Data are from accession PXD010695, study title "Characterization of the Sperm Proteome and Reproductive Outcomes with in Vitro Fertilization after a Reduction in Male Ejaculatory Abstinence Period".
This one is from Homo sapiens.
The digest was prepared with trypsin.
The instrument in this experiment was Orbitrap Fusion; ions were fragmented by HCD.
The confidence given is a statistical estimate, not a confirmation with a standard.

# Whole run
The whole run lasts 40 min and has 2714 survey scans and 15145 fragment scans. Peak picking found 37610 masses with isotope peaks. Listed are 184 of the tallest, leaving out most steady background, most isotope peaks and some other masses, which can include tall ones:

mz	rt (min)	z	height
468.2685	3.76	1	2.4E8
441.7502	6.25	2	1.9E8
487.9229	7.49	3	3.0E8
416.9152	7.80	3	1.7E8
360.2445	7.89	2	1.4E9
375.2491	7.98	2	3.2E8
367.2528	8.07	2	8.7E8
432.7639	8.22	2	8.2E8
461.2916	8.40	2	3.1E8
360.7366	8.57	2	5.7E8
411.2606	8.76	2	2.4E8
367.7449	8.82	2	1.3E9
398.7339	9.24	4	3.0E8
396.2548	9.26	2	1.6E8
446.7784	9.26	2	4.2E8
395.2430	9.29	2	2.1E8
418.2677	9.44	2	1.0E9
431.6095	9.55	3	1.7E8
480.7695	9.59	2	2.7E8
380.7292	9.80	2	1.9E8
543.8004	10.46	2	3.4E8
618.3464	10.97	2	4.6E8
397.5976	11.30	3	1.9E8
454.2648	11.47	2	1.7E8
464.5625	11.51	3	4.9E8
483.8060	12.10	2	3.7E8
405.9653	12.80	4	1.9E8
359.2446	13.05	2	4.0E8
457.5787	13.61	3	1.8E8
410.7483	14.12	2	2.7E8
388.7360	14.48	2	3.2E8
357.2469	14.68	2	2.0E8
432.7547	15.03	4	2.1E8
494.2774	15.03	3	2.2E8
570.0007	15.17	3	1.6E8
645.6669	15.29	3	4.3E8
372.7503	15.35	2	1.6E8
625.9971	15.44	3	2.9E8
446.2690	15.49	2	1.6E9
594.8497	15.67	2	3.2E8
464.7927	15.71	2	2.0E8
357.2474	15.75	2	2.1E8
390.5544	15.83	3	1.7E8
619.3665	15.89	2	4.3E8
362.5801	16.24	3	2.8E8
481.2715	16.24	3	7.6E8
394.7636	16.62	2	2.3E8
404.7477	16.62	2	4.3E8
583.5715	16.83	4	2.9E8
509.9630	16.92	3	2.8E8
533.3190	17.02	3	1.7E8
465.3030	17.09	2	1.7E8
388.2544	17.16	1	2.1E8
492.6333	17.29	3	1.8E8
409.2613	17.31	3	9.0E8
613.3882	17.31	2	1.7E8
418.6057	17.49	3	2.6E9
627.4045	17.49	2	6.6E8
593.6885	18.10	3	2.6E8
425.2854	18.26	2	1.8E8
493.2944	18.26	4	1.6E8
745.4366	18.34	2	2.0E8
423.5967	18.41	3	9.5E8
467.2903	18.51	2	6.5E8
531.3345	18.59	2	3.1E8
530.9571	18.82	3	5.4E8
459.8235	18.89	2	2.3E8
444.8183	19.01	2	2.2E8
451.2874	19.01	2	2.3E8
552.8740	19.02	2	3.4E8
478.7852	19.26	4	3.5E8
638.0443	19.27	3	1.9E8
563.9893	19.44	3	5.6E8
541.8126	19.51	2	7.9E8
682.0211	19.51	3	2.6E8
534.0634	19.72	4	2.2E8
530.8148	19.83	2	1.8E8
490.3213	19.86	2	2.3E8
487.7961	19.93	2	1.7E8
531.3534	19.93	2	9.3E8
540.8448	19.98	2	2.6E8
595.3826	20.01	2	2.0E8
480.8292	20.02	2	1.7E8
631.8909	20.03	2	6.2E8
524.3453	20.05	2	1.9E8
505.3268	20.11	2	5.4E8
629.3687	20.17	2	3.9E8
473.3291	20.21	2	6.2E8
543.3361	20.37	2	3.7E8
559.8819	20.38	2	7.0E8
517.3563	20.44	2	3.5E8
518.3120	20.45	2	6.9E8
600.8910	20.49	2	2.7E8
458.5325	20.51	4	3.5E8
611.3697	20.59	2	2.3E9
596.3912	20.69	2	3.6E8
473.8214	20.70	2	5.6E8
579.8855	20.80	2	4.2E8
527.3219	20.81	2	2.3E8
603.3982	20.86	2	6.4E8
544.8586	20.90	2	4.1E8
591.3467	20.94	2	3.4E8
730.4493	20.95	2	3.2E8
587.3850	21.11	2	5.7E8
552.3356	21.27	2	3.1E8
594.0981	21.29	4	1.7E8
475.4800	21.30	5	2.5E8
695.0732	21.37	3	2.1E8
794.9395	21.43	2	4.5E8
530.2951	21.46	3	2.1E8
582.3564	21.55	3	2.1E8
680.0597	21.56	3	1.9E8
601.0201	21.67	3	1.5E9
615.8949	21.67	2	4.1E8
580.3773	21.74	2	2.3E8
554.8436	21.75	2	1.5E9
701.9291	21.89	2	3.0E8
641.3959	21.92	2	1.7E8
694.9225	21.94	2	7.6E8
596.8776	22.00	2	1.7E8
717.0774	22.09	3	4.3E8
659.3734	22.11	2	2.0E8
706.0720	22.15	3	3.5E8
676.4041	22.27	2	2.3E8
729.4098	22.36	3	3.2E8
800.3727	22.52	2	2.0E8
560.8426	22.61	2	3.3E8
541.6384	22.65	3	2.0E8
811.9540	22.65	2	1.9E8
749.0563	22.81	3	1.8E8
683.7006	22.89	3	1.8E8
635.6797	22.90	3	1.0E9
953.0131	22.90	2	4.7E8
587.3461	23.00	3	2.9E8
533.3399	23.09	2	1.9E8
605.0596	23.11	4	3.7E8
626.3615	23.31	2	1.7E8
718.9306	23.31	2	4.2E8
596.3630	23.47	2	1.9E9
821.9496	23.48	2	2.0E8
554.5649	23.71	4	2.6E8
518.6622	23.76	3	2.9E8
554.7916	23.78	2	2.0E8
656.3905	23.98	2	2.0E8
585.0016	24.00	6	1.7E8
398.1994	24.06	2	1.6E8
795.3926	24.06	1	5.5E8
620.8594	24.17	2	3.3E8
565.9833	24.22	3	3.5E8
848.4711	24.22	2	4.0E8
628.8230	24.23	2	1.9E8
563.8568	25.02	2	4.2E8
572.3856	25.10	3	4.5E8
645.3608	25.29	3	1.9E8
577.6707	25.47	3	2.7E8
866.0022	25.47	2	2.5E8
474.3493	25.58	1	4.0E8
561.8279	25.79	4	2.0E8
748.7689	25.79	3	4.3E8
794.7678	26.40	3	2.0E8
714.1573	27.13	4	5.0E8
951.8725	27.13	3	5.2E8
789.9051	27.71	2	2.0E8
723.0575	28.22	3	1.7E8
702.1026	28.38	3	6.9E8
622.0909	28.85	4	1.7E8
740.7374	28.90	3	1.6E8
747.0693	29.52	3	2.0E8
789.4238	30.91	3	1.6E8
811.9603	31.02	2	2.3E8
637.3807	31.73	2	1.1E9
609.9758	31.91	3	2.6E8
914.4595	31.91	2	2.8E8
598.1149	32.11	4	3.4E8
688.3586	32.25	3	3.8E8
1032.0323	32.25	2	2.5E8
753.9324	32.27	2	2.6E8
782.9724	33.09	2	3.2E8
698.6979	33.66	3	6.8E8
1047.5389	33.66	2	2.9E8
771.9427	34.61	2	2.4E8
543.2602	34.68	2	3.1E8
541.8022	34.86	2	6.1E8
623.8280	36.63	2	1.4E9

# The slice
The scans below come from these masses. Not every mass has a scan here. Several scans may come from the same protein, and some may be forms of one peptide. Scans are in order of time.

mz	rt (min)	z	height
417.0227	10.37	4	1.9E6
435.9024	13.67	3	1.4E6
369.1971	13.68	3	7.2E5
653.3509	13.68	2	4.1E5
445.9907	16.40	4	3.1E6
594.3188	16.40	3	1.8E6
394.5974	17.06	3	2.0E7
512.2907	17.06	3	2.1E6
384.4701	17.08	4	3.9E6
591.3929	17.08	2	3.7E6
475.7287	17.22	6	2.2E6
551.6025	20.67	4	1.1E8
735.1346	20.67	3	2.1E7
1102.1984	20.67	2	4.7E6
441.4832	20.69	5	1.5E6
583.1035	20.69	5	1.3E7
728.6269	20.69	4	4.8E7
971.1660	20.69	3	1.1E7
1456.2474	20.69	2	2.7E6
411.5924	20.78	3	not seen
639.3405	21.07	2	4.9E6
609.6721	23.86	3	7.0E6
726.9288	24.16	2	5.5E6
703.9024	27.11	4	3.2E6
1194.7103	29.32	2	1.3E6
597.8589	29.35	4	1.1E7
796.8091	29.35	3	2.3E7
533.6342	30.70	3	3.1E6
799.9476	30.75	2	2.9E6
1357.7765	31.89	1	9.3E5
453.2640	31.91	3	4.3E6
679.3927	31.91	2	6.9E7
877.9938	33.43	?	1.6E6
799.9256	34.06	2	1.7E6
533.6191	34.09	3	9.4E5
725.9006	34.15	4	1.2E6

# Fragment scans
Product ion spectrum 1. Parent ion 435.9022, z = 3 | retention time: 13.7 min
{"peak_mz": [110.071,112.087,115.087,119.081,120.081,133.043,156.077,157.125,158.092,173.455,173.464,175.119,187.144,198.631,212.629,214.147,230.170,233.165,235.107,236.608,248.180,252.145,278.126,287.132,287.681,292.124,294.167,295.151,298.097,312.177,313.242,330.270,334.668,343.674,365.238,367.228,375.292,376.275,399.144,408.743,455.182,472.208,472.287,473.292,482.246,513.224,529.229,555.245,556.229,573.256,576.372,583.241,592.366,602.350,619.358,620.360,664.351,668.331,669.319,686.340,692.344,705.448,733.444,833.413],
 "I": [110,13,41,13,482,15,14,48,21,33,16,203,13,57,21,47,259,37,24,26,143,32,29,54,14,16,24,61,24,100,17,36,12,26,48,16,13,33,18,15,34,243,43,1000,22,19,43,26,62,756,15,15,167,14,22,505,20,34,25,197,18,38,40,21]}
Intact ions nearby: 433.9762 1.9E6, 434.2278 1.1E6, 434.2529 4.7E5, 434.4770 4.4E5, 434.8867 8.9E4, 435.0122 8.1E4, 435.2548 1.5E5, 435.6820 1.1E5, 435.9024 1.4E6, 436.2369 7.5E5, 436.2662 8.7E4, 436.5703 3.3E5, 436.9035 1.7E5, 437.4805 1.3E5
Candidate peptides: {"K[+229.1629]DFLTC[+57.0215]HR": "90%"}
From: CD177 antigen (CD177, Q8N6Q3)
Peak labels: 175.12 = y1 +R | 312.18 = y2 +H | 472.21 = y3 +C[+57.0215] | 236.61 = y3^2 | 573.26 = y4 +T | 287.13 = y4^2 | 686.34 = y5 +L | 343.67 = y5^2 | 833.41 = y6 +F | 473.29 = b2 +K[+229.1629]D | 620.36 = b3 +F | 733.44 = b4 +L | 367.23 = b4^2 | 158.09 = y1-NH3 | 294.17 = y2-H2O | 295.15 = y2-NH3 | 455.18 = y3-NH3 | 555.25 = y4-H2O | 556.23 = y4-NH3 | 278.13 = y4-H2O^2 | 668.33 = y5-H2O | 669.32 = y5-NH3 | 334.67 = y5-H2O^2 | 602.35 = b3-H2O | 408.74 = b5-H2O^2 | 330.27 = a1 | 592.37 = a3 | 705.45 = a4 | 298.10 = internal-C[+57.0215]H | 399.14 = internal-TC[+57.0215]H | 110.07 = H immonium | 112.09 = R-NH3 immonium | 120.08 = F immonium | 133.04 = C(cam) immonium | 230.17 = tag ion

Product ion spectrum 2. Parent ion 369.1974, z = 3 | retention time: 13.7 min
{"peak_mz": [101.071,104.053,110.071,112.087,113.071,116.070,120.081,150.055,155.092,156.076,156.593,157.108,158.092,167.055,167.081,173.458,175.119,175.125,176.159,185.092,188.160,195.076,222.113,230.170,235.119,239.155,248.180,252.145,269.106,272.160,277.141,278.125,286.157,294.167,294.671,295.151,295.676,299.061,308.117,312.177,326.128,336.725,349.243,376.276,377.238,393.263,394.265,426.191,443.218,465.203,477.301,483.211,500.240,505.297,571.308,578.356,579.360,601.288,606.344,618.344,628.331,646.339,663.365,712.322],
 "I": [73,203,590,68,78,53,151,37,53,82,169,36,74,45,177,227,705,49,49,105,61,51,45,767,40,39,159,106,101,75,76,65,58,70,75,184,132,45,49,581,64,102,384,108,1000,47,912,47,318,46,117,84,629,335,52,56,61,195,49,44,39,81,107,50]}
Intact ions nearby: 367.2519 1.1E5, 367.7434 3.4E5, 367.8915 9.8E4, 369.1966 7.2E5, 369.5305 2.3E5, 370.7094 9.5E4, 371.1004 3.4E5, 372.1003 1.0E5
Candidate peptides: {"[+229.1629]-FQTGMHR": "99%"}
From: Anaphase-promoting complex subunit 1 (ANAPC1, Q9H1A4)
Peak labels: 175.12 = y1 +R | 312.18 = y2 +H | 156.59 = y2^2 | 443.22 = y3 +M | 222.11 = y3^2 | 500.24 = y4 +G | 601.29 = y5 +T | 377.24 = b1 +[+229.1629]-F | 505.30 = b2 +Q | 606.34 = b3 +T | 663.37 = b4 +G | 157.11 = y1-H2O | 158.09 = y1-NH3 | 294.17 = y2-H2O | 295.15 = y2-NH3 | 426.19 = y3-NH3 | 483.21 = y4-NH3 | 712.32 = y6-NH3 | 646.34 = b4-NH3 | 349.24 = a1 | 477.30 = a2 | 269.11 = internal-MH | 326.13 = internal-GMH | 101.07 = Q immonium | 104.05 = M immonium | 110.07 = H immonium | 112.09 = R-NH3 immonium | 120.08 = F immonium | 230.17 = tag ion

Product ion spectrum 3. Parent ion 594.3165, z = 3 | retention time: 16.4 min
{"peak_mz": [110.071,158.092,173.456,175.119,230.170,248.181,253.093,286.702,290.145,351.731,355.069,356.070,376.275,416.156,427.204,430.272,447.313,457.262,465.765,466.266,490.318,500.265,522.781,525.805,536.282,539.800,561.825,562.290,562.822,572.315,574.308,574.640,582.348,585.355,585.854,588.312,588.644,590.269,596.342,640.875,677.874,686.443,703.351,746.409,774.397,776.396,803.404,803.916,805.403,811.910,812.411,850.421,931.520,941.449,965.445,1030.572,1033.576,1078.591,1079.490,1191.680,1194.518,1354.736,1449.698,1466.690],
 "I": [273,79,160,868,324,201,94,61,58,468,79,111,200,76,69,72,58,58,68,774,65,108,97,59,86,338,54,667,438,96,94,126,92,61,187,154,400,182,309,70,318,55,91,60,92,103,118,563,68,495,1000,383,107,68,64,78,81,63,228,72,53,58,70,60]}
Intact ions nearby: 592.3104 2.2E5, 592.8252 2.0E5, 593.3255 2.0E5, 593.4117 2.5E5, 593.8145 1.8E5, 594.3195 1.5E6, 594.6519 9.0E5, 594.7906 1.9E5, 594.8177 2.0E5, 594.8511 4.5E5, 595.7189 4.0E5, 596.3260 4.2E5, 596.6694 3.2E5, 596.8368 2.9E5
Candidate peptides: {"[+229.1629]-K[+229.1629]DNDFIYHDR": "99%"}
From: Programmed cell death 6-interacting protein (PDCD6IP, Q8WUM4)
Peak labels: 175.12 = y1 +R | 290.15 = y2 +D | 427.20 = y3 +H | 590.27 = y4 +Y | 703.35 = y5 +I | 850.42 = y6 +F | 965.45 = y7 +D | 1079.49 = y8 +N | 1194.52 = y9 +D | 351.73 = b2^2 +[+229.1629]-K[+229.1629]D | 931.52 = b4 +ND | 466.27 = b4^2 | 1078.59 = b5 +F | 539.80 = b5^2 | 1191.68 = b6 +I | 596.34 = b6^2 | 1354.74 = b7 +Y | 677.87 = b7^2 | 746.41 = b8^2 +H | 803.92 = b9^2 +D | 158.09 = y1-NH3 | 457.26 = b4-H2O^2 | 588.31 = parent-H2O^3 | 588.64 = parent-NH3^3 | 253.09 = internal-HD | 416.16 = internal-YHD | 110.07 = H immonium | 230.17 = tag ion

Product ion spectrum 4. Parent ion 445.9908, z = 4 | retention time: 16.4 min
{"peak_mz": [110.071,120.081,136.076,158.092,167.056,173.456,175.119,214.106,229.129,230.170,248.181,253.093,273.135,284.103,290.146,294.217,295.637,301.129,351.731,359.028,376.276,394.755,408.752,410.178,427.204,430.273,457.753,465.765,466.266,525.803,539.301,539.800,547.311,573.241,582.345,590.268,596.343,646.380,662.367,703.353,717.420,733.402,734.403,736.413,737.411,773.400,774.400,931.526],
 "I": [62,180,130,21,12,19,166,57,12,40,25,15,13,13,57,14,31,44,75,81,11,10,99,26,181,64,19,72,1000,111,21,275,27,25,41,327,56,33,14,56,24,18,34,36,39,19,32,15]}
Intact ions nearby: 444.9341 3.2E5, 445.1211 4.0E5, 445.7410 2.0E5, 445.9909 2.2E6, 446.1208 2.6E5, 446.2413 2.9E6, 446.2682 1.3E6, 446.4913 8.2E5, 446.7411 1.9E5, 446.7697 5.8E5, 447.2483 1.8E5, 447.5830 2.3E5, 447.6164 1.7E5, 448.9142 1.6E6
The same neutral mass as scan 3, at another charge and at about the same time. Recurring here: that scan's b4^2, b5^2, b6^2, y1, y2, y3, y4 and y5.
Candidate peptides: {"[+229.1629]-K[+229.1629]DNDFIYHDR": "99%"}
From: Programmed cell death 6-interacting protein (PDCD6IP, Q8WUM4)
Peak labels: 175.12 = y1 +R | 290.15 = y2 +D | 427.20 = y3 +H | 214.11 = y3^2 | 590.27 = y4 +Y | 295.64 = y4^2 | 703.35 = y5 +I | 294.22 = b1^2 +[+229.1629]-K[+229.1629] | 351.73 = b2^2 +D | 408.75 = b3^2 +N | 931.53 = b4 +D | 466.27 = b4^2 | 539.80 = b5^2 +F | 596.34 = b6^2 +I | 158.09 = y1-NH3 | 410.18 = y3-NH3 | 573.24 = y4-NH3 | 457.75 = b4-NH3^2 | 253.09 = internal-HD | 273.14 = internal-YH-CO | 301.13 = internal-YH | 110.07 = H immonium | 120.08 = F immonium | 136.08 = Y immonium | 230.17 = tag ion

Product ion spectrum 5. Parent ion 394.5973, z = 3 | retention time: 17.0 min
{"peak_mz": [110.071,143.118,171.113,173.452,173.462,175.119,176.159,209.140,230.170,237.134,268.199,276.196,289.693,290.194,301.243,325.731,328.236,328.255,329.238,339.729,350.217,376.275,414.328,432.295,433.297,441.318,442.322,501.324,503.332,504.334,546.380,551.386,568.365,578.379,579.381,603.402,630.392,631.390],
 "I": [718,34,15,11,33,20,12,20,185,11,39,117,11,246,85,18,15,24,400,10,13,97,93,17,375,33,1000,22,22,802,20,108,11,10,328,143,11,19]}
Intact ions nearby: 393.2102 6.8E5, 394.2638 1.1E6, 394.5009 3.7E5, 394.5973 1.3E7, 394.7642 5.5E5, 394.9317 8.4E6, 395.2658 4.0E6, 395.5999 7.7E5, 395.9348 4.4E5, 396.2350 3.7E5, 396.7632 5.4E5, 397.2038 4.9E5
Candidate peptides: {"[+229.1629]-VIHVAGK[+229.1629]": "99%"}
From: Ataxin-10 (ATXN10, Q9UBB4)
Peak labels: 376.28 = y1 +K[+229.1629] | 433.30 = y2 +G | 504.33 = y3 +A | 603.40 = y4 +V | 329.24 = b1 +[+229.1629]-V | 442.32 = b2 +I | 579.38 = b3 +H | 290.19 = b3^2 | 339.73 = b4^2 +V | 301.24 = a1 | 414.33 = a2 | 551.39 = a3 | 143.12 = internal-VA-CO | 171.11 = internal-VA | 209.14 = internal-HV-CO | 237.13 = internal-HV | 350.22 = internal-IHV | 110.07 = H immonium | 230.17 = tag ion

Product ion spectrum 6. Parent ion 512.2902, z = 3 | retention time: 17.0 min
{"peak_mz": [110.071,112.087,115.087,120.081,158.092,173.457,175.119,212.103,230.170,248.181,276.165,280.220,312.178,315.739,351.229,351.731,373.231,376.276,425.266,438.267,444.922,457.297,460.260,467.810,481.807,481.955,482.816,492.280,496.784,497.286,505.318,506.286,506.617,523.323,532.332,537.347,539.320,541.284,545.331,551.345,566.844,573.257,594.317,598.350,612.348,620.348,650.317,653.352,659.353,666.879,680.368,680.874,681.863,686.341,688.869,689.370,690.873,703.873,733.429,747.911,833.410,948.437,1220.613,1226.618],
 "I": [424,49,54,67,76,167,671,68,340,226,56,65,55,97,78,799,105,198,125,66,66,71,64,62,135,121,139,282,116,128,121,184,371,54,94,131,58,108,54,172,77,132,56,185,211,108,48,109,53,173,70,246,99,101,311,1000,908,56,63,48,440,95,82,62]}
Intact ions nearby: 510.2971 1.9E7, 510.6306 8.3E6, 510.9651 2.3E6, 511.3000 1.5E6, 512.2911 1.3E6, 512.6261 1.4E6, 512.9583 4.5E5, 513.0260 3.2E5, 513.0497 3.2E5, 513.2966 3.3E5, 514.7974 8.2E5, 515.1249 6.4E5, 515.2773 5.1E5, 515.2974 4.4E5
Against scan 1, the neutral mass is about 229.16 Da heavier. Recurring here: scan 1's y1, y2, y4, y5 and y6. Moved by the same mass, divided by the ion's charge: that scan's b4^2 to 481.81.
Candidate peptides: {"[+229.1629]-K[+229.1629]DFLTC[+57.0215]HR": "99%"}
From: CD177 antigen (CD177, Q8N6Q3)
Peak labels: 175.12 = y1 +R | 312.18 = y2 +H | 573.26 = y4 +TC[+57.0215] | 686.34 = y5 +L | 833.41 = y6 +F | 948.44 = y7 +D | 351.73 = b2^2 +[+229.1629]-K[+229.1629]D | 425.27 = b3^2 +F | 481.81 = b4^2 +L | 532.33 = b5^2 +T | 612.35 = b6^2 +C[+57.0215] | 680.87 = b7^2 +H | 158.09 = y1-NH3 | 523.32 = b5-H2O^2 | 506.29 = parent-H2O^3 | 506.62 = parent-NH3^3 | 110.07 = H immonium | 112.09 = R-NH3 immonium | 120.08 = F immonium | 230.17 = tag ion

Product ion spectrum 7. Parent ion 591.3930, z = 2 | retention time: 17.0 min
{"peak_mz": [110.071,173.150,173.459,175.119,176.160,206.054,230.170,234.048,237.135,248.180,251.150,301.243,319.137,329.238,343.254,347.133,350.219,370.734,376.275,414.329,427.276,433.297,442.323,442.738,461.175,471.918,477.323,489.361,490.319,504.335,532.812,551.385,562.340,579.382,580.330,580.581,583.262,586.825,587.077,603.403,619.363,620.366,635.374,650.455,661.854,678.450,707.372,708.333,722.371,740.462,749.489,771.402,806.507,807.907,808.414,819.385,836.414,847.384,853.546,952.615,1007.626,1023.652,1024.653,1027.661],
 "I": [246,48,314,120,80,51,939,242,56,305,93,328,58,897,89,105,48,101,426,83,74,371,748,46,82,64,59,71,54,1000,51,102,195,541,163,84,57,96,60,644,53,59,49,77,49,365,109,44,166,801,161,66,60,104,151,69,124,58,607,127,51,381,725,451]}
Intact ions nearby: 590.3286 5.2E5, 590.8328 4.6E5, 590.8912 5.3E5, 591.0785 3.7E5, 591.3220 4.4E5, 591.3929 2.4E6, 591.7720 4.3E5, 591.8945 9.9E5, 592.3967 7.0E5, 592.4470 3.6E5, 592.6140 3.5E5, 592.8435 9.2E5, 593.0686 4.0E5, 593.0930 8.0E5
Same neutral mass as scan 5, in a different charge state and at about the same time. Shared peaks include that scan's b1, b2, b3, y1, y2, y3 and y4.
Candidate peptides: {"[+229.1629]-VIHVAGK[+229.1629]": "99%"}
From: Ataxin-10 (ATXN10, Q9UBB4)
Peak labels: 376.28 = y1 +K[+229.1629] | 433.30 = y2 +G | 504.34 = y3 +A | 603.40 = y4 +V | 740.46 = y5 +H | 370.73 = y5^2 | 853.55 = y6 +I | 427.28 = y6^2 | 329.24 = b1 +[+229.1629]-V | 442.32 = b2 +I | 579.38 = b3 +H | 678.45 = b4 +V | 749.49 = b5 +A | 806.51 = b6 +G | 301.24 = a1 | 414.33 = a2 | 551.39 = a3 | 650.46 = a4 | 237.14 = internal-HV | 251.15 = internal-IH | 350.22 = internal-IHV | 110.07 = H immonium | 230.17 = tag ion

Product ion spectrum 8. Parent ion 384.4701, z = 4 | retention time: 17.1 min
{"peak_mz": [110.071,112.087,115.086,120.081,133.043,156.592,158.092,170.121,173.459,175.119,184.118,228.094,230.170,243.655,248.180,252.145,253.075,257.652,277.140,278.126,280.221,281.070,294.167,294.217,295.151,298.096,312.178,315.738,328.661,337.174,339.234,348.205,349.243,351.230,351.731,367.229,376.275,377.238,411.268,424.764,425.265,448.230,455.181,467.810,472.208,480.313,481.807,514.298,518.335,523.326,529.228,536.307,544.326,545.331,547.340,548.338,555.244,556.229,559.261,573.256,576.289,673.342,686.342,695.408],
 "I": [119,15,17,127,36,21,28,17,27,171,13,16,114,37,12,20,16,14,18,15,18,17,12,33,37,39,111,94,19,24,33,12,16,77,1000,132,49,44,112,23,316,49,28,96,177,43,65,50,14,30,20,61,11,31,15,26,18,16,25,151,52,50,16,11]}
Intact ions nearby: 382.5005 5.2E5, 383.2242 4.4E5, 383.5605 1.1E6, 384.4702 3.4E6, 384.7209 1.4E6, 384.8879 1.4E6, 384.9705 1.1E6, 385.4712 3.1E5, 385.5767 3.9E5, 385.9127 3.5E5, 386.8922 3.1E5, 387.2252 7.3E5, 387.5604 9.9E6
The same neutral mass as scan 6, in a different charge state and at about the same time. Shared peaks include scan 6's b2^2, b3^2, b4^2, y1, y2, y4 and y5.
Candidate peptides: {"[+229.1629]-K[+229.1629]DFLTC[+57.0215]HR": "99%"}
From: CD177 antigen (CD177, Q8N6Q3)
Peak labels: 175.12 = y1 +R | 312.18 = y2 +H | 156.59 = y2^2 | 472.21 = y3 +C[+57.0215] | 573.26 = y4 +T | 686.34 = y5 +L | 294.22 = b1^2 +[+229.1629]-K[+229.1629] | 351.73 = b2^2 +D | 425.27 = b3^2 +F | 481.81 = b4^2 +L | 158.09 = y1-NH3 | 294.17 = y2-H2O | 295.15 = y2-NH3 | 455.18 = y3-NH3 | 228.09 = y3-NH3^2 | 555.24 = y4-H2O | 556.23 = y4-NH3 | 278.13 = y4-H2O^2 | 523.33 = b5-H2O^2 | 298.10 = internal-C[+57.0215]H | 110.07 = H immonium | 112.09 = R-NH3 immonium | 120.08 = F immonium | 133.04 = C(cam) immonium | 230.17 = tag ion

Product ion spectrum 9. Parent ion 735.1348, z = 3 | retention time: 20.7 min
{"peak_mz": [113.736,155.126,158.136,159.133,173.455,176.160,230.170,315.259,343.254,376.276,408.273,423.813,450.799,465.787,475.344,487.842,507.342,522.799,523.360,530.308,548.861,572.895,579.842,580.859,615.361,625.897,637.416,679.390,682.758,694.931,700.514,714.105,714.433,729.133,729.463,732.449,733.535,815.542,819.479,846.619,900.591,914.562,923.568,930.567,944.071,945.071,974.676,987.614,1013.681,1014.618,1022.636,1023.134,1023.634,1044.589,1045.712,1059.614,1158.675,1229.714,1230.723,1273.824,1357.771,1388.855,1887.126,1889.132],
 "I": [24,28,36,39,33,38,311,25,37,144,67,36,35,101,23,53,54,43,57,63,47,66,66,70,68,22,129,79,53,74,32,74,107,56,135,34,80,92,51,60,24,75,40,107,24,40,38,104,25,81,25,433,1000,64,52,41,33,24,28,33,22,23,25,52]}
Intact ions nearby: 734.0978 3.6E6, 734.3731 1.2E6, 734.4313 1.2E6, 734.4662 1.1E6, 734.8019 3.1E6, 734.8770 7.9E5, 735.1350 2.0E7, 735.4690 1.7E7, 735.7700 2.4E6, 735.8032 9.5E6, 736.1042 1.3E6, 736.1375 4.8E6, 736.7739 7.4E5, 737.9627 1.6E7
Candidate peptides: {"[+229.1629]-LK[+229.1629]DDEVAQLK[+229.1629]K[+229.1629]": "99%"}
From: L-lactate dehydrogenase B chain (LDHB, P07195)
Peak labels: 376.28 = y1 +K[+229.1629] | 733.54 = y2 +K[+229.1629] | 846.62 = y3 +L | 423.81 = y3^2 | 974.68 = y4 +Q | 487.84 = y4^2 | 1045.71 = y5 +A | 523.36 = y5^2 | 572.90 = y6^2 +V | 1273.82 = y7 +E | 637.42 = y7^2 | 1388.86 = y8 +D | 694.93 = y8^2 | 343.25 = b1 +[+229.1629]-L | 700.51 = b2 +K[+229.1629] | 815.54 = b3 +D | 408.27 = b3^2 | 930.57 = b4 +D | 465.79 = b4^2 | 1059.61 = b5 +E | 530.31 = b5^2 | 1158.68 = b6 +V | 579.84 = b6^2 | 1229.71 = b7 +A | 615.36 = b7^2 | 1357.77 = b8 +Q | 679.39 = b8^2 | 914.56 = b10^2 +LK[+229.1629] | 315.26 = a1 | 729.13 = parent-H2O^3 | 729.46 = parent-NH3^3 | 230.17 = tag ion | 1230.72 = b7+i

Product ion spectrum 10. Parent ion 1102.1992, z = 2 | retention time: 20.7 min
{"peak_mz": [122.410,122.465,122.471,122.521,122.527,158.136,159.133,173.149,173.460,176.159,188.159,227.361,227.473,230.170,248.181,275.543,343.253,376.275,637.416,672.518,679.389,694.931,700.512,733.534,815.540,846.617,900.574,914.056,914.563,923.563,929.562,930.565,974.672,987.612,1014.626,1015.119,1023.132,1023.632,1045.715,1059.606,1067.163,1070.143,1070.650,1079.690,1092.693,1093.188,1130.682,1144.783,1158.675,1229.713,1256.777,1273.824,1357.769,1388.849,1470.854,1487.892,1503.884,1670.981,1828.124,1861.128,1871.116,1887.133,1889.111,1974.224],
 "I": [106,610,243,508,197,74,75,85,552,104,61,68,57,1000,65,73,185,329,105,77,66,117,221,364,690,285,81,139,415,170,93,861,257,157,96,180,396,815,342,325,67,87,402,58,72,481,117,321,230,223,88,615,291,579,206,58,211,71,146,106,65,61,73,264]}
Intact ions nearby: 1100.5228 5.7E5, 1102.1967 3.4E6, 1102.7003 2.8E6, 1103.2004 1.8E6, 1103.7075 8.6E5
Same neutral mass as scan 9, in a different charge state and at about the same time. Recurring here: that scan's y2, y3, y4, y5, y7, y7^2, y8 and y8^2.
Candidate peptides: {"[+229.1629]-LK[+229.1629]DDEVAQLK[+229.1629]K[+229.1629]": "99%"}
From: L-lactate dehydrogenase B chain (LDHB, P07195)
Peak labels: 376.28 = y1 +K[+229.1629] | 733.53 = y2 +K[+229.1629] | 846.62 = y3 +L | 974.67 = y4 +Q | 1045.72 = y5 +A | 1144.78 = y6 +V | 1273.82 = y7 +E | 637.42 = y7^2 | 1388.85 = y8 +D | 694.93 = y8^2 | 1503.88 = y9 +D | 1861.13 = y10 +K[+229.1629] | 343.25 = b1 +[+229.1629]-L | 700.51 = b2 +K[+229.1629] | 815.54 = b3 +D | 930.57 = b4 +D | 1059.61 = b5 +E | 1158.68 = b6 +V | 1229.71 = b7 +A | 1357.77 = b8 +Q | 679.39 = b8^2 | 1470.85 = b9 +L | 1828.12 = b10 +K[+229.1629] | 914.56 = b10^2 | 672.52 = a2 | 1130.68 = a6 | 1093.19 = parent-H2O^2 | 230.17 = tag ion

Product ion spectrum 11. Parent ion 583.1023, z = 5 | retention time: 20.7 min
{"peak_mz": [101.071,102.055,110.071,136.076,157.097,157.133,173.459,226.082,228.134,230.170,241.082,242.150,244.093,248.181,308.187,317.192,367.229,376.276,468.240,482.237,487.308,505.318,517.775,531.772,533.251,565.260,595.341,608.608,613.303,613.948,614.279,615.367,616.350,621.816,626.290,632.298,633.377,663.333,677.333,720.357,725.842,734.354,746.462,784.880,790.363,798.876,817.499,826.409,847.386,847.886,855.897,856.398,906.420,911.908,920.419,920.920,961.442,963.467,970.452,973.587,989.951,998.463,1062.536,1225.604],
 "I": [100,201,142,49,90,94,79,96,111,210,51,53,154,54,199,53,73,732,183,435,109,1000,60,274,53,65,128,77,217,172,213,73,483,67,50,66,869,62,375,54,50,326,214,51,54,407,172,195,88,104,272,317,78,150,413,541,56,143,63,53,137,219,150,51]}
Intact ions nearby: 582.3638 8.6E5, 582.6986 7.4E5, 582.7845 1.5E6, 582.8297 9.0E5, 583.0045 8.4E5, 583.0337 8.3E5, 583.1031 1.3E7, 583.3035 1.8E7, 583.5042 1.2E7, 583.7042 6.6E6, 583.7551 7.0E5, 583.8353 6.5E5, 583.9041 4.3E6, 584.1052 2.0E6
Candidate peptides: {"[+229.1629]-HIDC[+57.0215]AHVYQNENEVGVAIQEK[+229.1629]": "99%"}
From: Aldo-keto reductase family 1 member B1 (AKR1B1, P15121)
Peak labels: 376.28 = y1 +K[+229.1629] | 505.32 = y2 +E | 633.38 = y3 +Q | 317.19 = y3^2 | 746.46 = y4 +I | 817.50 = y5 +A | 973.59 = y7 +GV | 367.23 = b1 +[+229.1629]-H | 595.34 = b3 +ID | 826.41 = b5 +C[+57.0215]A | 963.47 = b6 +H | 482.24 = b6^2 | 1062.54 = b7 +V | 531.77 = b7^2 | 1225.60 = b8 +Y | 613.30 = b8^2 | 677.33 = b9^2 +Q | 734.35 = b10^2 +N | 798.88 = b11^2 +E | 855.90 = b12^2 +N | 920.42 = b13^2 +E | 613.95 = b13^3 | 998.46 = b15^2 +VG | 487.31 = y2-H2O | 615.37 = y3-H2O | 616.35 = y3-NH3 | 308.19 = y3-H2O^2 | 725.84 = b10-NH3^2 | 790.36 = b11-NH3^2 | 847.39 = b12-NH3^2 | 911.91 = b13-NH3^2 | 961.44 = b14-NH3^2 | 989.95 = b15-NH3^2 | 157.10 = internal-VG | 226.08 = internal-NE-H2O | 228.13 = internal-GVA | 242.15 = internal-IQ | 244.09 = internal-NE | 101.07 = Q immonium | 102.06 = E immonium | 110.07 = H immonium | 136.08 = Y immonium | 230.17 = tag ion | 614.28 = b13^3+i | 847.89 = b12-NH3^2+i | 856.40 = b12^2+i | 920.92 = b13^2+i

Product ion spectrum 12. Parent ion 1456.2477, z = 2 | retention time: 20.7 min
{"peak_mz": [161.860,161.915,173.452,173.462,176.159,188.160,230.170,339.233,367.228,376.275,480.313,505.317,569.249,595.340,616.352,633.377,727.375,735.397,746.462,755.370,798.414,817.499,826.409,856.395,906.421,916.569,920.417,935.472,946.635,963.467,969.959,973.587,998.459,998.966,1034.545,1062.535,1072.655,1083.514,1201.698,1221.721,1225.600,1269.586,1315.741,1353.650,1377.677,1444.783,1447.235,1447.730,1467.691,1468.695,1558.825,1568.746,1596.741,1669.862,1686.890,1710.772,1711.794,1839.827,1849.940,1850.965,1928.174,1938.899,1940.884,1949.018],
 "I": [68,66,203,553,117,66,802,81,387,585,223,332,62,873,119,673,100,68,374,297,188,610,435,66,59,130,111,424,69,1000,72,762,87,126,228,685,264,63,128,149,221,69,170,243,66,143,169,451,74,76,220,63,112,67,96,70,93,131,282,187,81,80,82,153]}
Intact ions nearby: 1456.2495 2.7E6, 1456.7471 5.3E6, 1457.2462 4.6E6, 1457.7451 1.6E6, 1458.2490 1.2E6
The same neutral mass as scan 11, at another charge and at about the same time. The peaks in common include that scan's b13^2, b15^2, y1, y2, y3, y4, y5 and y7.
Candidate peptides: {"[+229.1629]-HIDC[+57.0215]AHVYQNENEVGVAIQEK[+229.1629]": "99%"}
From: Aldo-keto reductase family 1 member B1 (AKR1B1, P15121)
Peak labels: 376.28 = y1 +K[+229.1629] | 505.32 = y2 +E | 633.38 = y3 +Q | 746.46 = y4 +I | 817.50 = y5 +A | 916.57 = y6 +V | 973.59 = y7 +G | 1072.66 = y8 +V | 1201.70 = y9 +E | 1315.74 = y10 +N | 1444.78 = y11 +E | 1558.83 = y12 +N | 1686.89 = y13 +Q | 1849.94 = y14 +Y | 1949.02 = y15 +V | 367.23 = b1 +[+229.1629]-H | 480.31 = b2 +I | 595.34 = b3 +D | 755.37 = b4 +C[+57.0215] | 826.41 = b5 +A | 963.47 = b6 +H | 1062.54 = b7 +V | 1225.60 = b8 +Y | 1353.65 = b9 +Q | 1467.69 = b10 +N | 1596.74 = b11 +E | 1710.77 = b12 +N | 1839.83 = b13 +E | 920.42 = b13^2 | 1938.90 = b14 +V | 969.96 = b14^2 | 998.46 = b15^2 +G | 1083.51 = b17^2 +VA | 616.35 = y3-NH3 | 1669.86 = y13-NH3 | 1034.55 = y16-H2O^2 | 339.23 = a1 | 727.38 = a4 | 798.41 = a5 | 935.47 = a6 | 1568.75 = a11 | 1447.24 = parent-H2O^2 | 1447.73 = parent-NH3^2 | 230.17 = tag ion | 998.97 = b15^2+i | 1468.70 = b10+i

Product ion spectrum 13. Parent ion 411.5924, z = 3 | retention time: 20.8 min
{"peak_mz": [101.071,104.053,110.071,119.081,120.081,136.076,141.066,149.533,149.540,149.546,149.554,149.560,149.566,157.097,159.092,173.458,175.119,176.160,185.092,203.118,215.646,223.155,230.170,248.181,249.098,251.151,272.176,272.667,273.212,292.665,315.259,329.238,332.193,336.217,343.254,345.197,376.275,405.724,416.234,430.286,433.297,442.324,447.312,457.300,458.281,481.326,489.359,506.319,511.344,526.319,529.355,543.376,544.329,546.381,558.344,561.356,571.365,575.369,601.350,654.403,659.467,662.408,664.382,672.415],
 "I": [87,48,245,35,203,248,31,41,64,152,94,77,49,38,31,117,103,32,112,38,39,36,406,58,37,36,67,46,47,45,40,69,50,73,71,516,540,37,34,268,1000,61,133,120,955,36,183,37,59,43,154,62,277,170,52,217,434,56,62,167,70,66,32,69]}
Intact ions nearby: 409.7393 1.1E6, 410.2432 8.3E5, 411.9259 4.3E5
Candidate peptides: {"[+229.1629]-DILTQGK[+229.1629]": "90%"}
From: Probable gluconokinase (IDNK, Q5T6J7)
Peak labels: 376.28 = y1 +K[+229.1629] | 433.30 = y2 +G | 561.36 = y3 +Q | 662.41 = y4 +T | 345.20 = b1 +[+229.1629]-D | 458.28 = b2 +I | 571.37 = b3 +L | 672.42 = b4 +T | 544.33 = y3-NH3 | 272.67 = y3-NH3^2 | 654.40 = b4-H2O | 430.29 = a2 | 101.07 = Q immonium | 230.17 = tag ion

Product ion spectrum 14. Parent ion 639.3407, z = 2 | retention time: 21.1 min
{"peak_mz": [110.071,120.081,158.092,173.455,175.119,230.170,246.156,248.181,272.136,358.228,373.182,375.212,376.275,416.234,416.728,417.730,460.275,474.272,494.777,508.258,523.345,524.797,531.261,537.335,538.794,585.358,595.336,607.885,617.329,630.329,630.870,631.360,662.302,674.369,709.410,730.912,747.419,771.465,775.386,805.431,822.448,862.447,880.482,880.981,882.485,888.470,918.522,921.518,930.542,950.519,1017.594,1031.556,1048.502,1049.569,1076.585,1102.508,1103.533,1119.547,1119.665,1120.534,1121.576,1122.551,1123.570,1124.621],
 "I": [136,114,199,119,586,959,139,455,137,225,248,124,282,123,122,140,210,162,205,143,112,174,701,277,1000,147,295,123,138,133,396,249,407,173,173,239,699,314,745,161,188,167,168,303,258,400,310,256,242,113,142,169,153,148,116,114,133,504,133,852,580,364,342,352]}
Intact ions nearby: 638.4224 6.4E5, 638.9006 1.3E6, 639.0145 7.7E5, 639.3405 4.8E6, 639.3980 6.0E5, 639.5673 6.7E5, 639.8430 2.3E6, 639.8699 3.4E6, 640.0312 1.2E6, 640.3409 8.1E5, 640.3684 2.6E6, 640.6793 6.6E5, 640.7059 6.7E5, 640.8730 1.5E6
Candidate peptides: {"[+229.1629]-GEDMLITGGR": "99%"}
From: Aldehyde oxidase (AOX1, Q06278)
Peak labels: 175.12 = y1 +R | 747.42 = y7 | 862.45 = y8 +D | 416.23 = b2 +[+229.1629]-GE | 531.26 = b3 +D | 662.30 = b4 +M | 775.39 = b5 +L | 888.47 = b6 +I | 158.09 = y1-NH3 | 272.14 = y3-NH3 | 373.18 = y4-NH3 | 630.33 = parent-H2O^2 | 230.17 = tag ion
Probably mixed in: [+229.1629]-QVQVSFVSR (2+, m/z 639.87): 585.36 = b3 | 822.45 = y7 | 918.52 = b6 | 921.52 = y8 | 1017.59 = b7

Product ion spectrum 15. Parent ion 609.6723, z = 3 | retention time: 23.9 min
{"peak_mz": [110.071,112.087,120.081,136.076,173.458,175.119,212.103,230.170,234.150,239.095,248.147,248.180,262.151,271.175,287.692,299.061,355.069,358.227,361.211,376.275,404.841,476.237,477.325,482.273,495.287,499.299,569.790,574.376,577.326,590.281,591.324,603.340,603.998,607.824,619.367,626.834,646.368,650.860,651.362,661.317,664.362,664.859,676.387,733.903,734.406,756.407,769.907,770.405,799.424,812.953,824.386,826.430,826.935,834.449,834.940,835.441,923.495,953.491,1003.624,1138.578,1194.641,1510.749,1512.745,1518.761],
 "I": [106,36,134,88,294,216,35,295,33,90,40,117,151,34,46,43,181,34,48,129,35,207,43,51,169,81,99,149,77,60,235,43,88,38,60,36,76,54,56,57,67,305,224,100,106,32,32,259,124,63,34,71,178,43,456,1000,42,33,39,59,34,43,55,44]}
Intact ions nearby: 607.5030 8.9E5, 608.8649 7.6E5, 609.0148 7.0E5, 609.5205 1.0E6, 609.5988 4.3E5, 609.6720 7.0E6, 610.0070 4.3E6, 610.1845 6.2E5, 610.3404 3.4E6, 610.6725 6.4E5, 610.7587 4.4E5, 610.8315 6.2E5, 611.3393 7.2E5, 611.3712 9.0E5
Candidate peptides: {"[+229.1629]-MDNAYK[+229.1629]FPNLR": "99%"}
From: Aldehyde oxidase (AOX1, Q06278)
Peak labels: 175.12 = y1 +R | 499.30 = y4 +PNL | 646.37 = y5 +F | 1003.62 = y6 +K[+229.1629] | 619.37 = y8^2 +AY | 676.39 = y9^2 +N | 733.90 = y10^2 +D | 361.21 = b1 +[+229.1629]-M | 476.24 = b2 +D | 590.28 = b3 +N | 661.32 = b4 +A | 824.39 = b5 +Y | 591.32 = b6^2 +K[+229.1629] | 664.86 = b7^2 +F | 770.41 = b9^2 +PN | 271.18 = y2-NH3 | 482.27 = y4-NH3 | 604.00 = parent-NH3^3 | 112.09 = R-NH3 immonium | 120.08 = F immonium | 136.08 = Y immonium | 230.17 = tag ion | 734.41 = y10^2+i

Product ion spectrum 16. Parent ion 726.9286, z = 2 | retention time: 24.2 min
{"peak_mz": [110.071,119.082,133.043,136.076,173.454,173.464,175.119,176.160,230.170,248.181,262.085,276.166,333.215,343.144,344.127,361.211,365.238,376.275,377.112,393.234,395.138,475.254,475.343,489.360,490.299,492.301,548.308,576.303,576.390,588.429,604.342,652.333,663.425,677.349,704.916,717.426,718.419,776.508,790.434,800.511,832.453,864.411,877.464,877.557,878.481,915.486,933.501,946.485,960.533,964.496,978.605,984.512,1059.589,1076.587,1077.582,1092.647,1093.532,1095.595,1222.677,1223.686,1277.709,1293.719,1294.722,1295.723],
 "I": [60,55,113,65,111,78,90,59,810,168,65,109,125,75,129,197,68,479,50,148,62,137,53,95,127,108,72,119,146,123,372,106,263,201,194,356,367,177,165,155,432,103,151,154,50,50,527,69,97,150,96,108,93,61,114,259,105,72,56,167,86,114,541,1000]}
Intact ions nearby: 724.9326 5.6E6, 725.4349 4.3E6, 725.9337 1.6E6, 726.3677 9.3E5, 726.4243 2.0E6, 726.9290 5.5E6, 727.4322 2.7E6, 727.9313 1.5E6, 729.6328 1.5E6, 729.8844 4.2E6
Candidate peptides: {"[+229.1629]-MNTTLSSLK[+229.1629]": "99%"}
From: Cytosolic phospholipase A2 (PLA2G4A, P47712)
Peak labels: 376.28 = y1 +K[+229.1629] | 489.36 = y2 +L | 576.39 = y3 +S | 663.43 = y4 +S | 776.51 = y5 +L | 877.56 = y6 +T | 978.61 = y7 +T | 1092.65 = y8 +N | 361.21 = b1 +[+229.1629]-M | 475.25 = b2 +N | 576.30 = b3 +T | 677.35 = b4 +T | 790.43 = b5 +L | 877.46 = b6 +S | 964.50 = b7 +S | 1077.58 = b8 +L | 946.49 = b7-H2O | 333.22 = a1 | 548.31 = a3 | 718.42 = parent-NH3^2 | 230.17 = tag ion

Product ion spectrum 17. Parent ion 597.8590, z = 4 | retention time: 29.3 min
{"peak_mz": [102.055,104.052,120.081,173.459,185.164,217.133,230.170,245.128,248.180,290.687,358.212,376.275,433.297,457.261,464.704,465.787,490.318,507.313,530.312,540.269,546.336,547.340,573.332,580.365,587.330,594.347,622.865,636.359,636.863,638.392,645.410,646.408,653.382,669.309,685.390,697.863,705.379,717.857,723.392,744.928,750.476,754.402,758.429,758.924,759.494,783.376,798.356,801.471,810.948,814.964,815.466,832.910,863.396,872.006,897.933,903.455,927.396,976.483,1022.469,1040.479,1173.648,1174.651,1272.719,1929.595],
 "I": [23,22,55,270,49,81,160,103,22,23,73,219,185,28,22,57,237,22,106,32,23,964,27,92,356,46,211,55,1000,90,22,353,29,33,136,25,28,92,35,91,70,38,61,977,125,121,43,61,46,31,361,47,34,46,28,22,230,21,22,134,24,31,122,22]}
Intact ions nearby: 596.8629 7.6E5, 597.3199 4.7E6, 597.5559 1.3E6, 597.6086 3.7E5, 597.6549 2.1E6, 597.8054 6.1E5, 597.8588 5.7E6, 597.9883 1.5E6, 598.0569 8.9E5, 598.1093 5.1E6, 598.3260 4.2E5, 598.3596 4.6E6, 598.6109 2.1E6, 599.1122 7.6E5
Candidate peptides: {"[+229.1629]-VK[+229.1629]EDENVPFLLVGNK[+229.1629]": "99%"}
From: Ras-related protein Ral-A (RALA, P11233)
Peak labels: 376.28 = y1 +K[+229.1629] | 490.32 = y2 +N | 547.34 = y3 +G | 646.41 = y4 +V | 759.49 = y5 +L | 465.79 = b4^2 | 530.31 = b5^2 +E | 1173.65 = b6 +N | 587.33 = b6^2 | 1272.72 = b7 +V | 636.86 = b7^2 | 685.39 = b8^2 +P | 758.92 = b9^2 +F | 815.47 = b10^2 +L | 872.01 = b11^2 +L | 217.13 = internal-PF-CO | 245.13 = internal-PF | 358.21 = internal-PFL | 102.06 = E immonium | 120.08 = F immonium | 230.17 = tag ion | 1174.65 = b6+i
Probably mixed in: [+229.1629]-YM[+15.9949]EEEILGFGK[+229.1629] (3+, m/z 597.32): 433.30 = y2 | 540.27 = b2 | 580.37 = y3 | 669.31 = b3 | 750.48 = y5 | 798.36 = b4 | 927.40 = b5 | 1040.48 = b6

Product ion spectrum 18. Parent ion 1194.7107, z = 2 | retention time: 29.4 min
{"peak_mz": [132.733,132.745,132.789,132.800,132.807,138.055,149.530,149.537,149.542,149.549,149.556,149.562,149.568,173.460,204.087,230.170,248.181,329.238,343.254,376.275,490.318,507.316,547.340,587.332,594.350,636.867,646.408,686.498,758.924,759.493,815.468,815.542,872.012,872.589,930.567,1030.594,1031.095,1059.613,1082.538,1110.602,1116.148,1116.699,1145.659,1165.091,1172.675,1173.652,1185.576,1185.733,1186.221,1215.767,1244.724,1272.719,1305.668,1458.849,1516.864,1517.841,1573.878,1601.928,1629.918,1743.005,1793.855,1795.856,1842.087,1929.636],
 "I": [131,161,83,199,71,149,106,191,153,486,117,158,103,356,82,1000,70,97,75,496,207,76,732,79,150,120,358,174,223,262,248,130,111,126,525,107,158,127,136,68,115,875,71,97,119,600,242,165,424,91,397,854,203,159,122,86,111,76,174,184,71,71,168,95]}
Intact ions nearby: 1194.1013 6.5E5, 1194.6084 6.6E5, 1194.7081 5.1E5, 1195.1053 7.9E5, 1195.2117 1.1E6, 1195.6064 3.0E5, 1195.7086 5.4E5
The same neutral mass as scan 17, in a different charge state and at about the same time. Shared peaks include scan 17's b9^2, b10^2, b11^2, y1, y2, y3, y4 and y5.
Candidate peptides: {"[+229.1629]-VK[+229.1629]EDENVPFLLVGNK[+229.1629]": "99%"}
From: Ras-related protein Ral-A (RALA, P11233)
Peak labels: 376.28 = y1 +K[+229.1629] | 490.32 = y2 +N | 547.34 = y3 +G | 646.41 = y4 +V | 759.49 = y5 +L | 1116.70 = y8 +PFL | 1215.77 = y9 +V | 1458.85 = y11 +EN | 1573.88 = y12 +D | 1030.59 = y14^2 +K[+229.1629]E | 329.24 = b1 +[+229.1629]-V | 686.50 = b2 +K[+229.1629] | 815.54 = b3 +E | 930.57 = b4 +D | 1059.61 = b5 +E | 1173.65 = b6 +N | 1272.72 = b7 +V | 636.87 = b7^2 | 758.92 = b9^2 +PF | 1629.92 = b10 +L | 815.47 = b10^2 | 1743.01 = b11 +L | 872.01 = b11^2 | 1842.09 = b12 +V | 1145.66 = a6 | 1244.72 = a7 | 1601.93 = a10 | 230.17 = tag ion | 1031.10 = y14^2+i

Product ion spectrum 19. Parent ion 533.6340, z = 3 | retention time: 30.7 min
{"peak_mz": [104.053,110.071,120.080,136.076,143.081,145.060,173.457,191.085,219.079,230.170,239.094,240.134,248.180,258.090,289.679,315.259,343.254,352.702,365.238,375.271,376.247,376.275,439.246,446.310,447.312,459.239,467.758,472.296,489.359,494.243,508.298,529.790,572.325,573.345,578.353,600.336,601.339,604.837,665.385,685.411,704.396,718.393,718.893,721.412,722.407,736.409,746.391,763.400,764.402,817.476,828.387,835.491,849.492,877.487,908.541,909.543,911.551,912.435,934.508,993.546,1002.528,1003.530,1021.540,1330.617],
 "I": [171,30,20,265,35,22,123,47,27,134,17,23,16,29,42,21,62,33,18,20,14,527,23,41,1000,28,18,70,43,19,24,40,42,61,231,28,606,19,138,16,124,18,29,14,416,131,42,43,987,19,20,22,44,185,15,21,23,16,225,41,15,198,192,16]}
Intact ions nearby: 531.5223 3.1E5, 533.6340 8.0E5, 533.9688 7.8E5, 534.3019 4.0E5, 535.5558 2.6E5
Candidate peptides: {"[+229.1629]-LEEYLGSMAK[+229.1629]": "99%"}
From: Exocyst complex component 7 (EXOC7, Q9UPT5)
Peak labels: 376.28 = y1 +K[+229.1629] | 447.31 = y2 +A | 578.35 = y3 +M | 289.68 = y3^2 | 665.39 = y4 +S | 722.41 = y5 +G | 835.49 = y6 +L | 343.25 = b1 +[+229.1629]-L | 472.30 = b2 +E | 601.34 = b3 +E | 764.40 = b4 +Y | 877.49 = b5 +L | 934.51 = b6 +G | 1021.54 = b7 +S | 704.40 = y5-H2O | 352.70 = y5-H2O^2 | 817.48 = y6-H2O | 746.39 = b4-H2O | 1003.53 = b7-H2O | 315.26 = a1 | 573.35 = a3 | 736.41 = a4 | 849.49 = a5 | 993.55 = a7 | 145.06 = internal-GS | 191.09 = internal-SM-CO | 219.08 = internal-SM | 104.05 = M immonium | 136.08 = Y immonium | 230.17 = tag ion

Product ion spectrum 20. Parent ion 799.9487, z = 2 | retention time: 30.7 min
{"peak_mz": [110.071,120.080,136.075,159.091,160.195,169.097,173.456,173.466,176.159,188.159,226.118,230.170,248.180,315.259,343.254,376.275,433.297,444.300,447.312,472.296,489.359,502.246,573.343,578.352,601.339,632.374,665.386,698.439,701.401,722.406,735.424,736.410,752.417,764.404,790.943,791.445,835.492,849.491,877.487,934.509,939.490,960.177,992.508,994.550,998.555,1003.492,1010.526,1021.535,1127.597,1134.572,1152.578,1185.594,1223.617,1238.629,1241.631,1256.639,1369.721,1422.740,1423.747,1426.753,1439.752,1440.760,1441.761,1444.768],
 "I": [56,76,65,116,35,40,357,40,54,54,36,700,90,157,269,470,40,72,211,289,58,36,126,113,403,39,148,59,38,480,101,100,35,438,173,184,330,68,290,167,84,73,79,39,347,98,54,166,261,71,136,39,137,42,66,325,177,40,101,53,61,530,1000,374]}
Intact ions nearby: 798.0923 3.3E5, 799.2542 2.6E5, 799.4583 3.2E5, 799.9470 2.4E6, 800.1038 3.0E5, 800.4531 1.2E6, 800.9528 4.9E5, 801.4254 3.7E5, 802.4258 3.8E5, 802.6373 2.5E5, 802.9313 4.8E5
Same neutral mass as scan 19, at another charge and at about the same time. The peaks in common include scan 19's b6, b7, y1, y2, y3, y4, y5 and y6.
Candidate peptides: {"[+229.1629]-LEEYLGSMAK[+229.1629]": "99%"}
From: Exocyst complex component 7 (EXOC7, Q9UPT5)
Peak labels: 376.28 = y1 +K[+229.1629] | 447.31 = y2 +A | 578.35 = y3 +M | 665.39 = y4 +S | 722.41 = y5 +G | 835.49 = y6 +L | 998.56 = y7 +Y | 1127.60 = y8 +E | 1256.64 = y9 +E | 343.25 = b1 +[+229.1629]-L | 472.30 = b2 +E | 601.34 = b3 +E | 764.40 = b4 +Y | 877.49 = b5 +L | 934.51 = b6 +G | 1021.54 = b7 +S | 1152.58 = b8 +M | 1223.62 = b9 +A | 1238.63 = y9-H2O | 1134.57 = b8-H2O | 315.26 = a1 | 444.30 = a2 | 573.34 = a3 | 736.41 = a4 | 849.49 = a5 | 790.94 = parent-H2O^2 | 136.08 = Y immonium | 230.17 = tag ion | 791.45 = parent-H2O^2+i

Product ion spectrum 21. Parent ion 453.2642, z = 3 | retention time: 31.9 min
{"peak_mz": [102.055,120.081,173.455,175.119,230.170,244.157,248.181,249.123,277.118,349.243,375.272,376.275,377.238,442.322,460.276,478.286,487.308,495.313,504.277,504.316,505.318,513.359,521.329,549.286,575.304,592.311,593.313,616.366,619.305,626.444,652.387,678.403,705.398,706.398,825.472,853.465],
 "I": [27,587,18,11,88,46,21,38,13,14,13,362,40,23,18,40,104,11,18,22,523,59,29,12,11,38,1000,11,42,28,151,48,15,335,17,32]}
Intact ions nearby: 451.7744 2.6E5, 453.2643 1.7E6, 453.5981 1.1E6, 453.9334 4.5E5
Candidate peptides: {"[+229.1629]-FTDLFEK[+229.1629]": "99%"}
From: Programmed cell death 6-interacting protein (PDCD6IP, Q8WUM4) (or a close relative)
Peak labels: 376.28 = y1 +K[+229.1629] | 505.32 = y2 +E | 652.39 = y3 +F | 377.24 = b1 +[+229.1629]-F | 478.29 = b2 +T | 593.31 = b3 +D | 706.40 = b4 +L | 853.47 = b5 +F | 487.31 = y2-H2O | 244.16 = y2-H2O^2 | 460.28 = b2-H2O | 575.30 = b3-H2O | 349.24 = a1 | 678.40 = a4 | 825.47 = a5 | 249.12 = internal-FE-CO | 277.12 = internal-FE | 102.06 = E immonium | 120.08 = F immonium | 230.17 = tag ion

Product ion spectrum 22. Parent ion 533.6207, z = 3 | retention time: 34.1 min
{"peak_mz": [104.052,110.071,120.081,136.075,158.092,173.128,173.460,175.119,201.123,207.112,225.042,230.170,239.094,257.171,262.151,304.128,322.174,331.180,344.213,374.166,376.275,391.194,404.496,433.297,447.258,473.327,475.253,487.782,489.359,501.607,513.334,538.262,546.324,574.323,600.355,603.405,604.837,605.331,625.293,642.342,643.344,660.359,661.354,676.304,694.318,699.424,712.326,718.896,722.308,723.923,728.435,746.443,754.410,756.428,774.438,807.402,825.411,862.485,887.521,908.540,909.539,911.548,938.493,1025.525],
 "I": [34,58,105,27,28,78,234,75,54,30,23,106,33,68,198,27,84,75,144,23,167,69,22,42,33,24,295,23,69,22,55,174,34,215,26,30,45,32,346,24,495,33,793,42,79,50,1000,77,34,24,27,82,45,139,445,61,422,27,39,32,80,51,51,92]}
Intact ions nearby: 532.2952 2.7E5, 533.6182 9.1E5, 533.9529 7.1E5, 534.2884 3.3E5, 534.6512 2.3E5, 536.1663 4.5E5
Candidate peptides: {"[+229.1629]-NMVSILSSFESR": "99%"}
From: Exocyst complex component 7 (EXOC7, Q9UPT5)
Peak labels: 175.12 = y1 +R | 262.15 = y2 +S | 391.19 = y3 +E | 538.26 = y4 +F | 625.29 = y5 +S | 712.33 = y6 +S | 825.41 = y7 +L | 938.49 = y8 +I | 1025.53 = y9 +S | 344.21 = b1 +[+229.1629]-N | 475.25 = b2 +M | 574.32 = b3 +V | 661.35 = b4 +S | 774.44 = b5 +I | 887.52 = b6 +L | 158.09 = y1-NH3 | 374.17 = y3-NH3 | 694.32 = y6-H2O | 807.40 = y7-H2O | 643.34 = b4-H2O | 756.43 = b5-H2O | 447.26 = a2 | 546.32 = a3 | 746.44 = a5 | 173.13 = internal-SI-CO | 201.12 = internal-SI | 104.05 = M immonium | 120.08 = F immonium | 230.17 = tag ion

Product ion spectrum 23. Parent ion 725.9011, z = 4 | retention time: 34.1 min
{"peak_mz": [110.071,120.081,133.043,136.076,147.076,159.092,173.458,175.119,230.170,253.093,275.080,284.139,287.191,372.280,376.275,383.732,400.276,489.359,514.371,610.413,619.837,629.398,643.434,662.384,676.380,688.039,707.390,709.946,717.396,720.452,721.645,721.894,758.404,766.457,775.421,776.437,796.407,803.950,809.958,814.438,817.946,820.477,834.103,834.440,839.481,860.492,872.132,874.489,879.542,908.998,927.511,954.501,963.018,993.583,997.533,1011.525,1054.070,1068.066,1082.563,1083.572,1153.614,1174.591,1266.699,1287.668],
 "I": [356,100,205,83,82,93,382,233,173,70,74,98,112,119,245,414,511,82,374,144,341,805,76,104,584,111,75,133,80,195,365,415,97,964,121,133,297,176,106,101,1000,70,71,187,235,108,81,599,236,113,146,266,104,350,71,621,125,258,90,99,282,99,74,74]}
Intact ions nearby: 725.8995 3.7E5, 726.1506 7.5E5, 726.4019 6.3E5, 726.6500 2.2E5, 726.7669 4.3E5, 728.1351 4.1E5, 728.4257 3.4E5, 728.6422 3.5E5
Candidate peptides: {"[+229.1629]-GIPLNDQDRIPWLC[+57.0215]NLHDILLR": "99%"}
From: Probable gluconokinase (IDNK, Q5T6J7)
Peak labels: 175.12 = y1 +R | 514.37 = y4 +ILL | 629.40 = y5 +D | 766.46 = y6 +H | 383.73 = y6^2 | 879.54 = y7 +L | 993.58 = y8 +N | 1153.61 = y9 +C[+57.0215] | 1266.70 = y10 +L | 775.42 = y12^2 +PW | 688.04 = y16^3 | 834.44 = y20^3 | 872.13 = y21^3 +I | 287.19 = b1 +[+229.1629]-G | 400.28 = b2 +I | 610.41 = b4 +PL | 839.48 = b6 +ND | 1082.56 = b8 +QD | 619.84 = b9^2 +R | 676.38 = b10^2 +I | 817.95 = b12^2 +PW | 874.49 = b13^2 +L | 954.50 = b14^2 +C[+57.0215] | 1011.53 = b15^2 +N | 1068.07 = b16^2 +L | 796.41 = b18^3 +HD | 834.10 = b19^3 +I | 372.28 = a2 | 721.65 = parent-NH3^4 | 253.09 = internal-HD | 275.08 = internal-C[+57.0215]N | 284.14 = internal-PW | 110.07 = H immonium | 133.04 = C(cam) immonium | 159.09 = W immonium | 230.17 = tag ion | 721.89 = parent-NH3^4+i | 1083.57 = b8+i

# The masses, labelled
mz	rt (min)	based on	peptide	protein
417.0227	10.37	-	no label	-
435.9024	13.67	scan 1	K[+229.1629]DFLTC[+57.0215]HR	CD177
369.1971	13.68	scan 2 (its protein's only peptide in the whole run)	[+229.1629]-FQTGMHR	ANAPC1 (rests on one peptide)
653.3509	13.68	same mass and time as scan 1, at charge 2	K[+229.1629]DFLTC[+57.0215]HR	CD177
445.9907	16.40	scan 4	[+229.1629]-K[+229.1629]DNDFIYHDR	PDCD6IP
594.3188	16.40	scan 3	[+229.1629]-K[+229.1629]DNDFIYHDR	PDCD6IP
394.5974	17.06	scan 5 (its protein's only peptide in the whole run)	[+229.1629]-VIHVAGK[+229.1629]	ATXN10 (rests on one peptide)
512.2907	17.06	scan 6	[+229.1629]-K[+229.1629]DFLTC[+57.0215]HR	CD177
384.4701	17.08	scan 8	[+229.1629]-K[+229.1629]DFLTC[+57.0215]HR	CD177
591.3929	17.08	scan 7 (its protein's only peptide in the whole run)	[+229.1629]-VIHVAGK[+229.1629]	ATXN10 (rests on one peptide)
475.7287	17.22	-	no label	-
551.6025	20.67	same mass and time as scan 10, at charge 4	[+229.1629]-LK[+229.1629]DDEVAQLK[+229.1629]K[+229.1629]	LDHB
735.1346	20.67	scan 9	[+229.1629]-LK[+229.1629]DDEVAQLK[+229.1629]K[+229.1629]	LDHB
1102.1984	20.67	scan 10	[+229.1629]-LK[+229.1629]DDEVAQLK[+229.1629]K[+229.1629]	LDHB
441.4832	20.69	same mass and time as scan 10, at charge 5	[+229.1629]-LK[+229.1629]DDEVAQLK[+229.1629]K[+229.1629]	LDHB
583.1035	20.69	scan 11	[+229.1629]-HIDC[+57.0215]AHVYQNENEVGVAIQEK[+229.1629]	AKR1B1
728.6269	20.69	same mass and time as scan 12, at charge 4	[+229.1629]-HIDC[+57.0215]AHVYQNENEVGVAIQEK[+229.1629]	AKR1B1
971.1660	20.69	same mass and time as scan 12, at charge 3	[+229.1629]-HIDC[+57.0215]AHVYQNENEVGVAIQEK[+229.1629]	AKR1B1
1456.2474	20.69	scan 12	[+229.1629]-HIDC[+57.0215]AHVYQNENEVGVAIQEK[+229.1629]	AKR1B1
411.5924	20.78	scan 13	[+229.1629]-DILTQGK[+229.1629]	IDNK
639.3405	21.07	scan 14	[+229.1629]-GEDMLITGGR	AOX1
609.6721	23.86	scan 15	[+229.1629]-MDNAYK[+229.1629]FPNLR	AOX1
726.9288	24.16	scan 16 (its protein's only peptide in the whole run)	[+229.1629]-MNTTLSSLK[+229.1629]	PLA2G4A (rests on one peptide)
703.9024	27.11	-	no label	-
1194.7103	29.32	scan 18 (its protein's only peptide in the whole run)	[+229.1629]-VK[+229.1629]EDENVPFLLVGNK[+229.1629]	RALA (rests on one peptide)
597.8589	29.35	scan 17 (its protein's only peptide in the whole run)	[+229.1629]-VK[+229.1629]EDENVPFLLVGNK[+229.1629]	RALA (rests on one peptide)
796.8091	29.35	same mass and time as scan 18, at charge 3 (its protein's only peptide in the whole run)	[+229.1629]-VK[+229.1629]EDENVPFLLVGNK[+229.1629]	RALA (rests on one peptide)
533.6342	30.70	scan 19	[+229.1629]-LEEYLGSMAK[+229.1629]	EXOC7
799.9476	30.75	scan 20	[+229.1629]-LEEYLGSMAK[+229.1629]	EXOC7
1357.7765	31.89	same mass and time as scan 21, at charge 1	[+229.1629]-FTDLFEK[+229.1629]	PDCD6IP (or a close relative)
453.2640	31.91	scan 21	[+229.1629]-FTDLFEK[+229.1629]	PDCD6IP (or a close relative)
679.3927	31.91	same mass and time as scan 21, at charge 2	[+229.1629]-FTDLFEK[+229.1629]	PDCD6IP (or a close relative)
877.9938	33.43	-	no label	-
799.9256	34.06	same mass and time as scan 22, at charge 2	[+229.1629]-NMVSILSSFESR	EXOC7
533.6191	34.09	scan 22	[+229.1629]-NMVSILSSFESR	EXOC7
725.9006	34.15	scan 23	[+229.1629]-GIPLNDQDRIPWLC[+57.0215]NLHDILLR	IDNK

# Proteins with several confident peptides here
- Scans 3, 4 and 21: 2 peptides of Programmed cell death 6-interacting protein (PDCD6IP, Q8WUM4). These scans cover residues 313-322 and 351-357 of its 868 residues. 1 of the peptides could also come from a close relative.
- Scans 13 and 23: 2 peptides of Probable gluconokinase (IDNK, Q5T6J7). These scans cover residues 50-71 and 92-98 of its 187 residues.
- Scans 14 and 15: 2 peptides of Aldehyde oxidase (AOX1, Q06278). These scans cover residues 839-848 and 894-904 of its 1338 residues.
- Scans 19, 20 and 22: 2 peptides of Exocyst complex component 7 (EXOC7, Q9UPT5). These scans cover residues 41-52 and 109-118 of its 735 residues.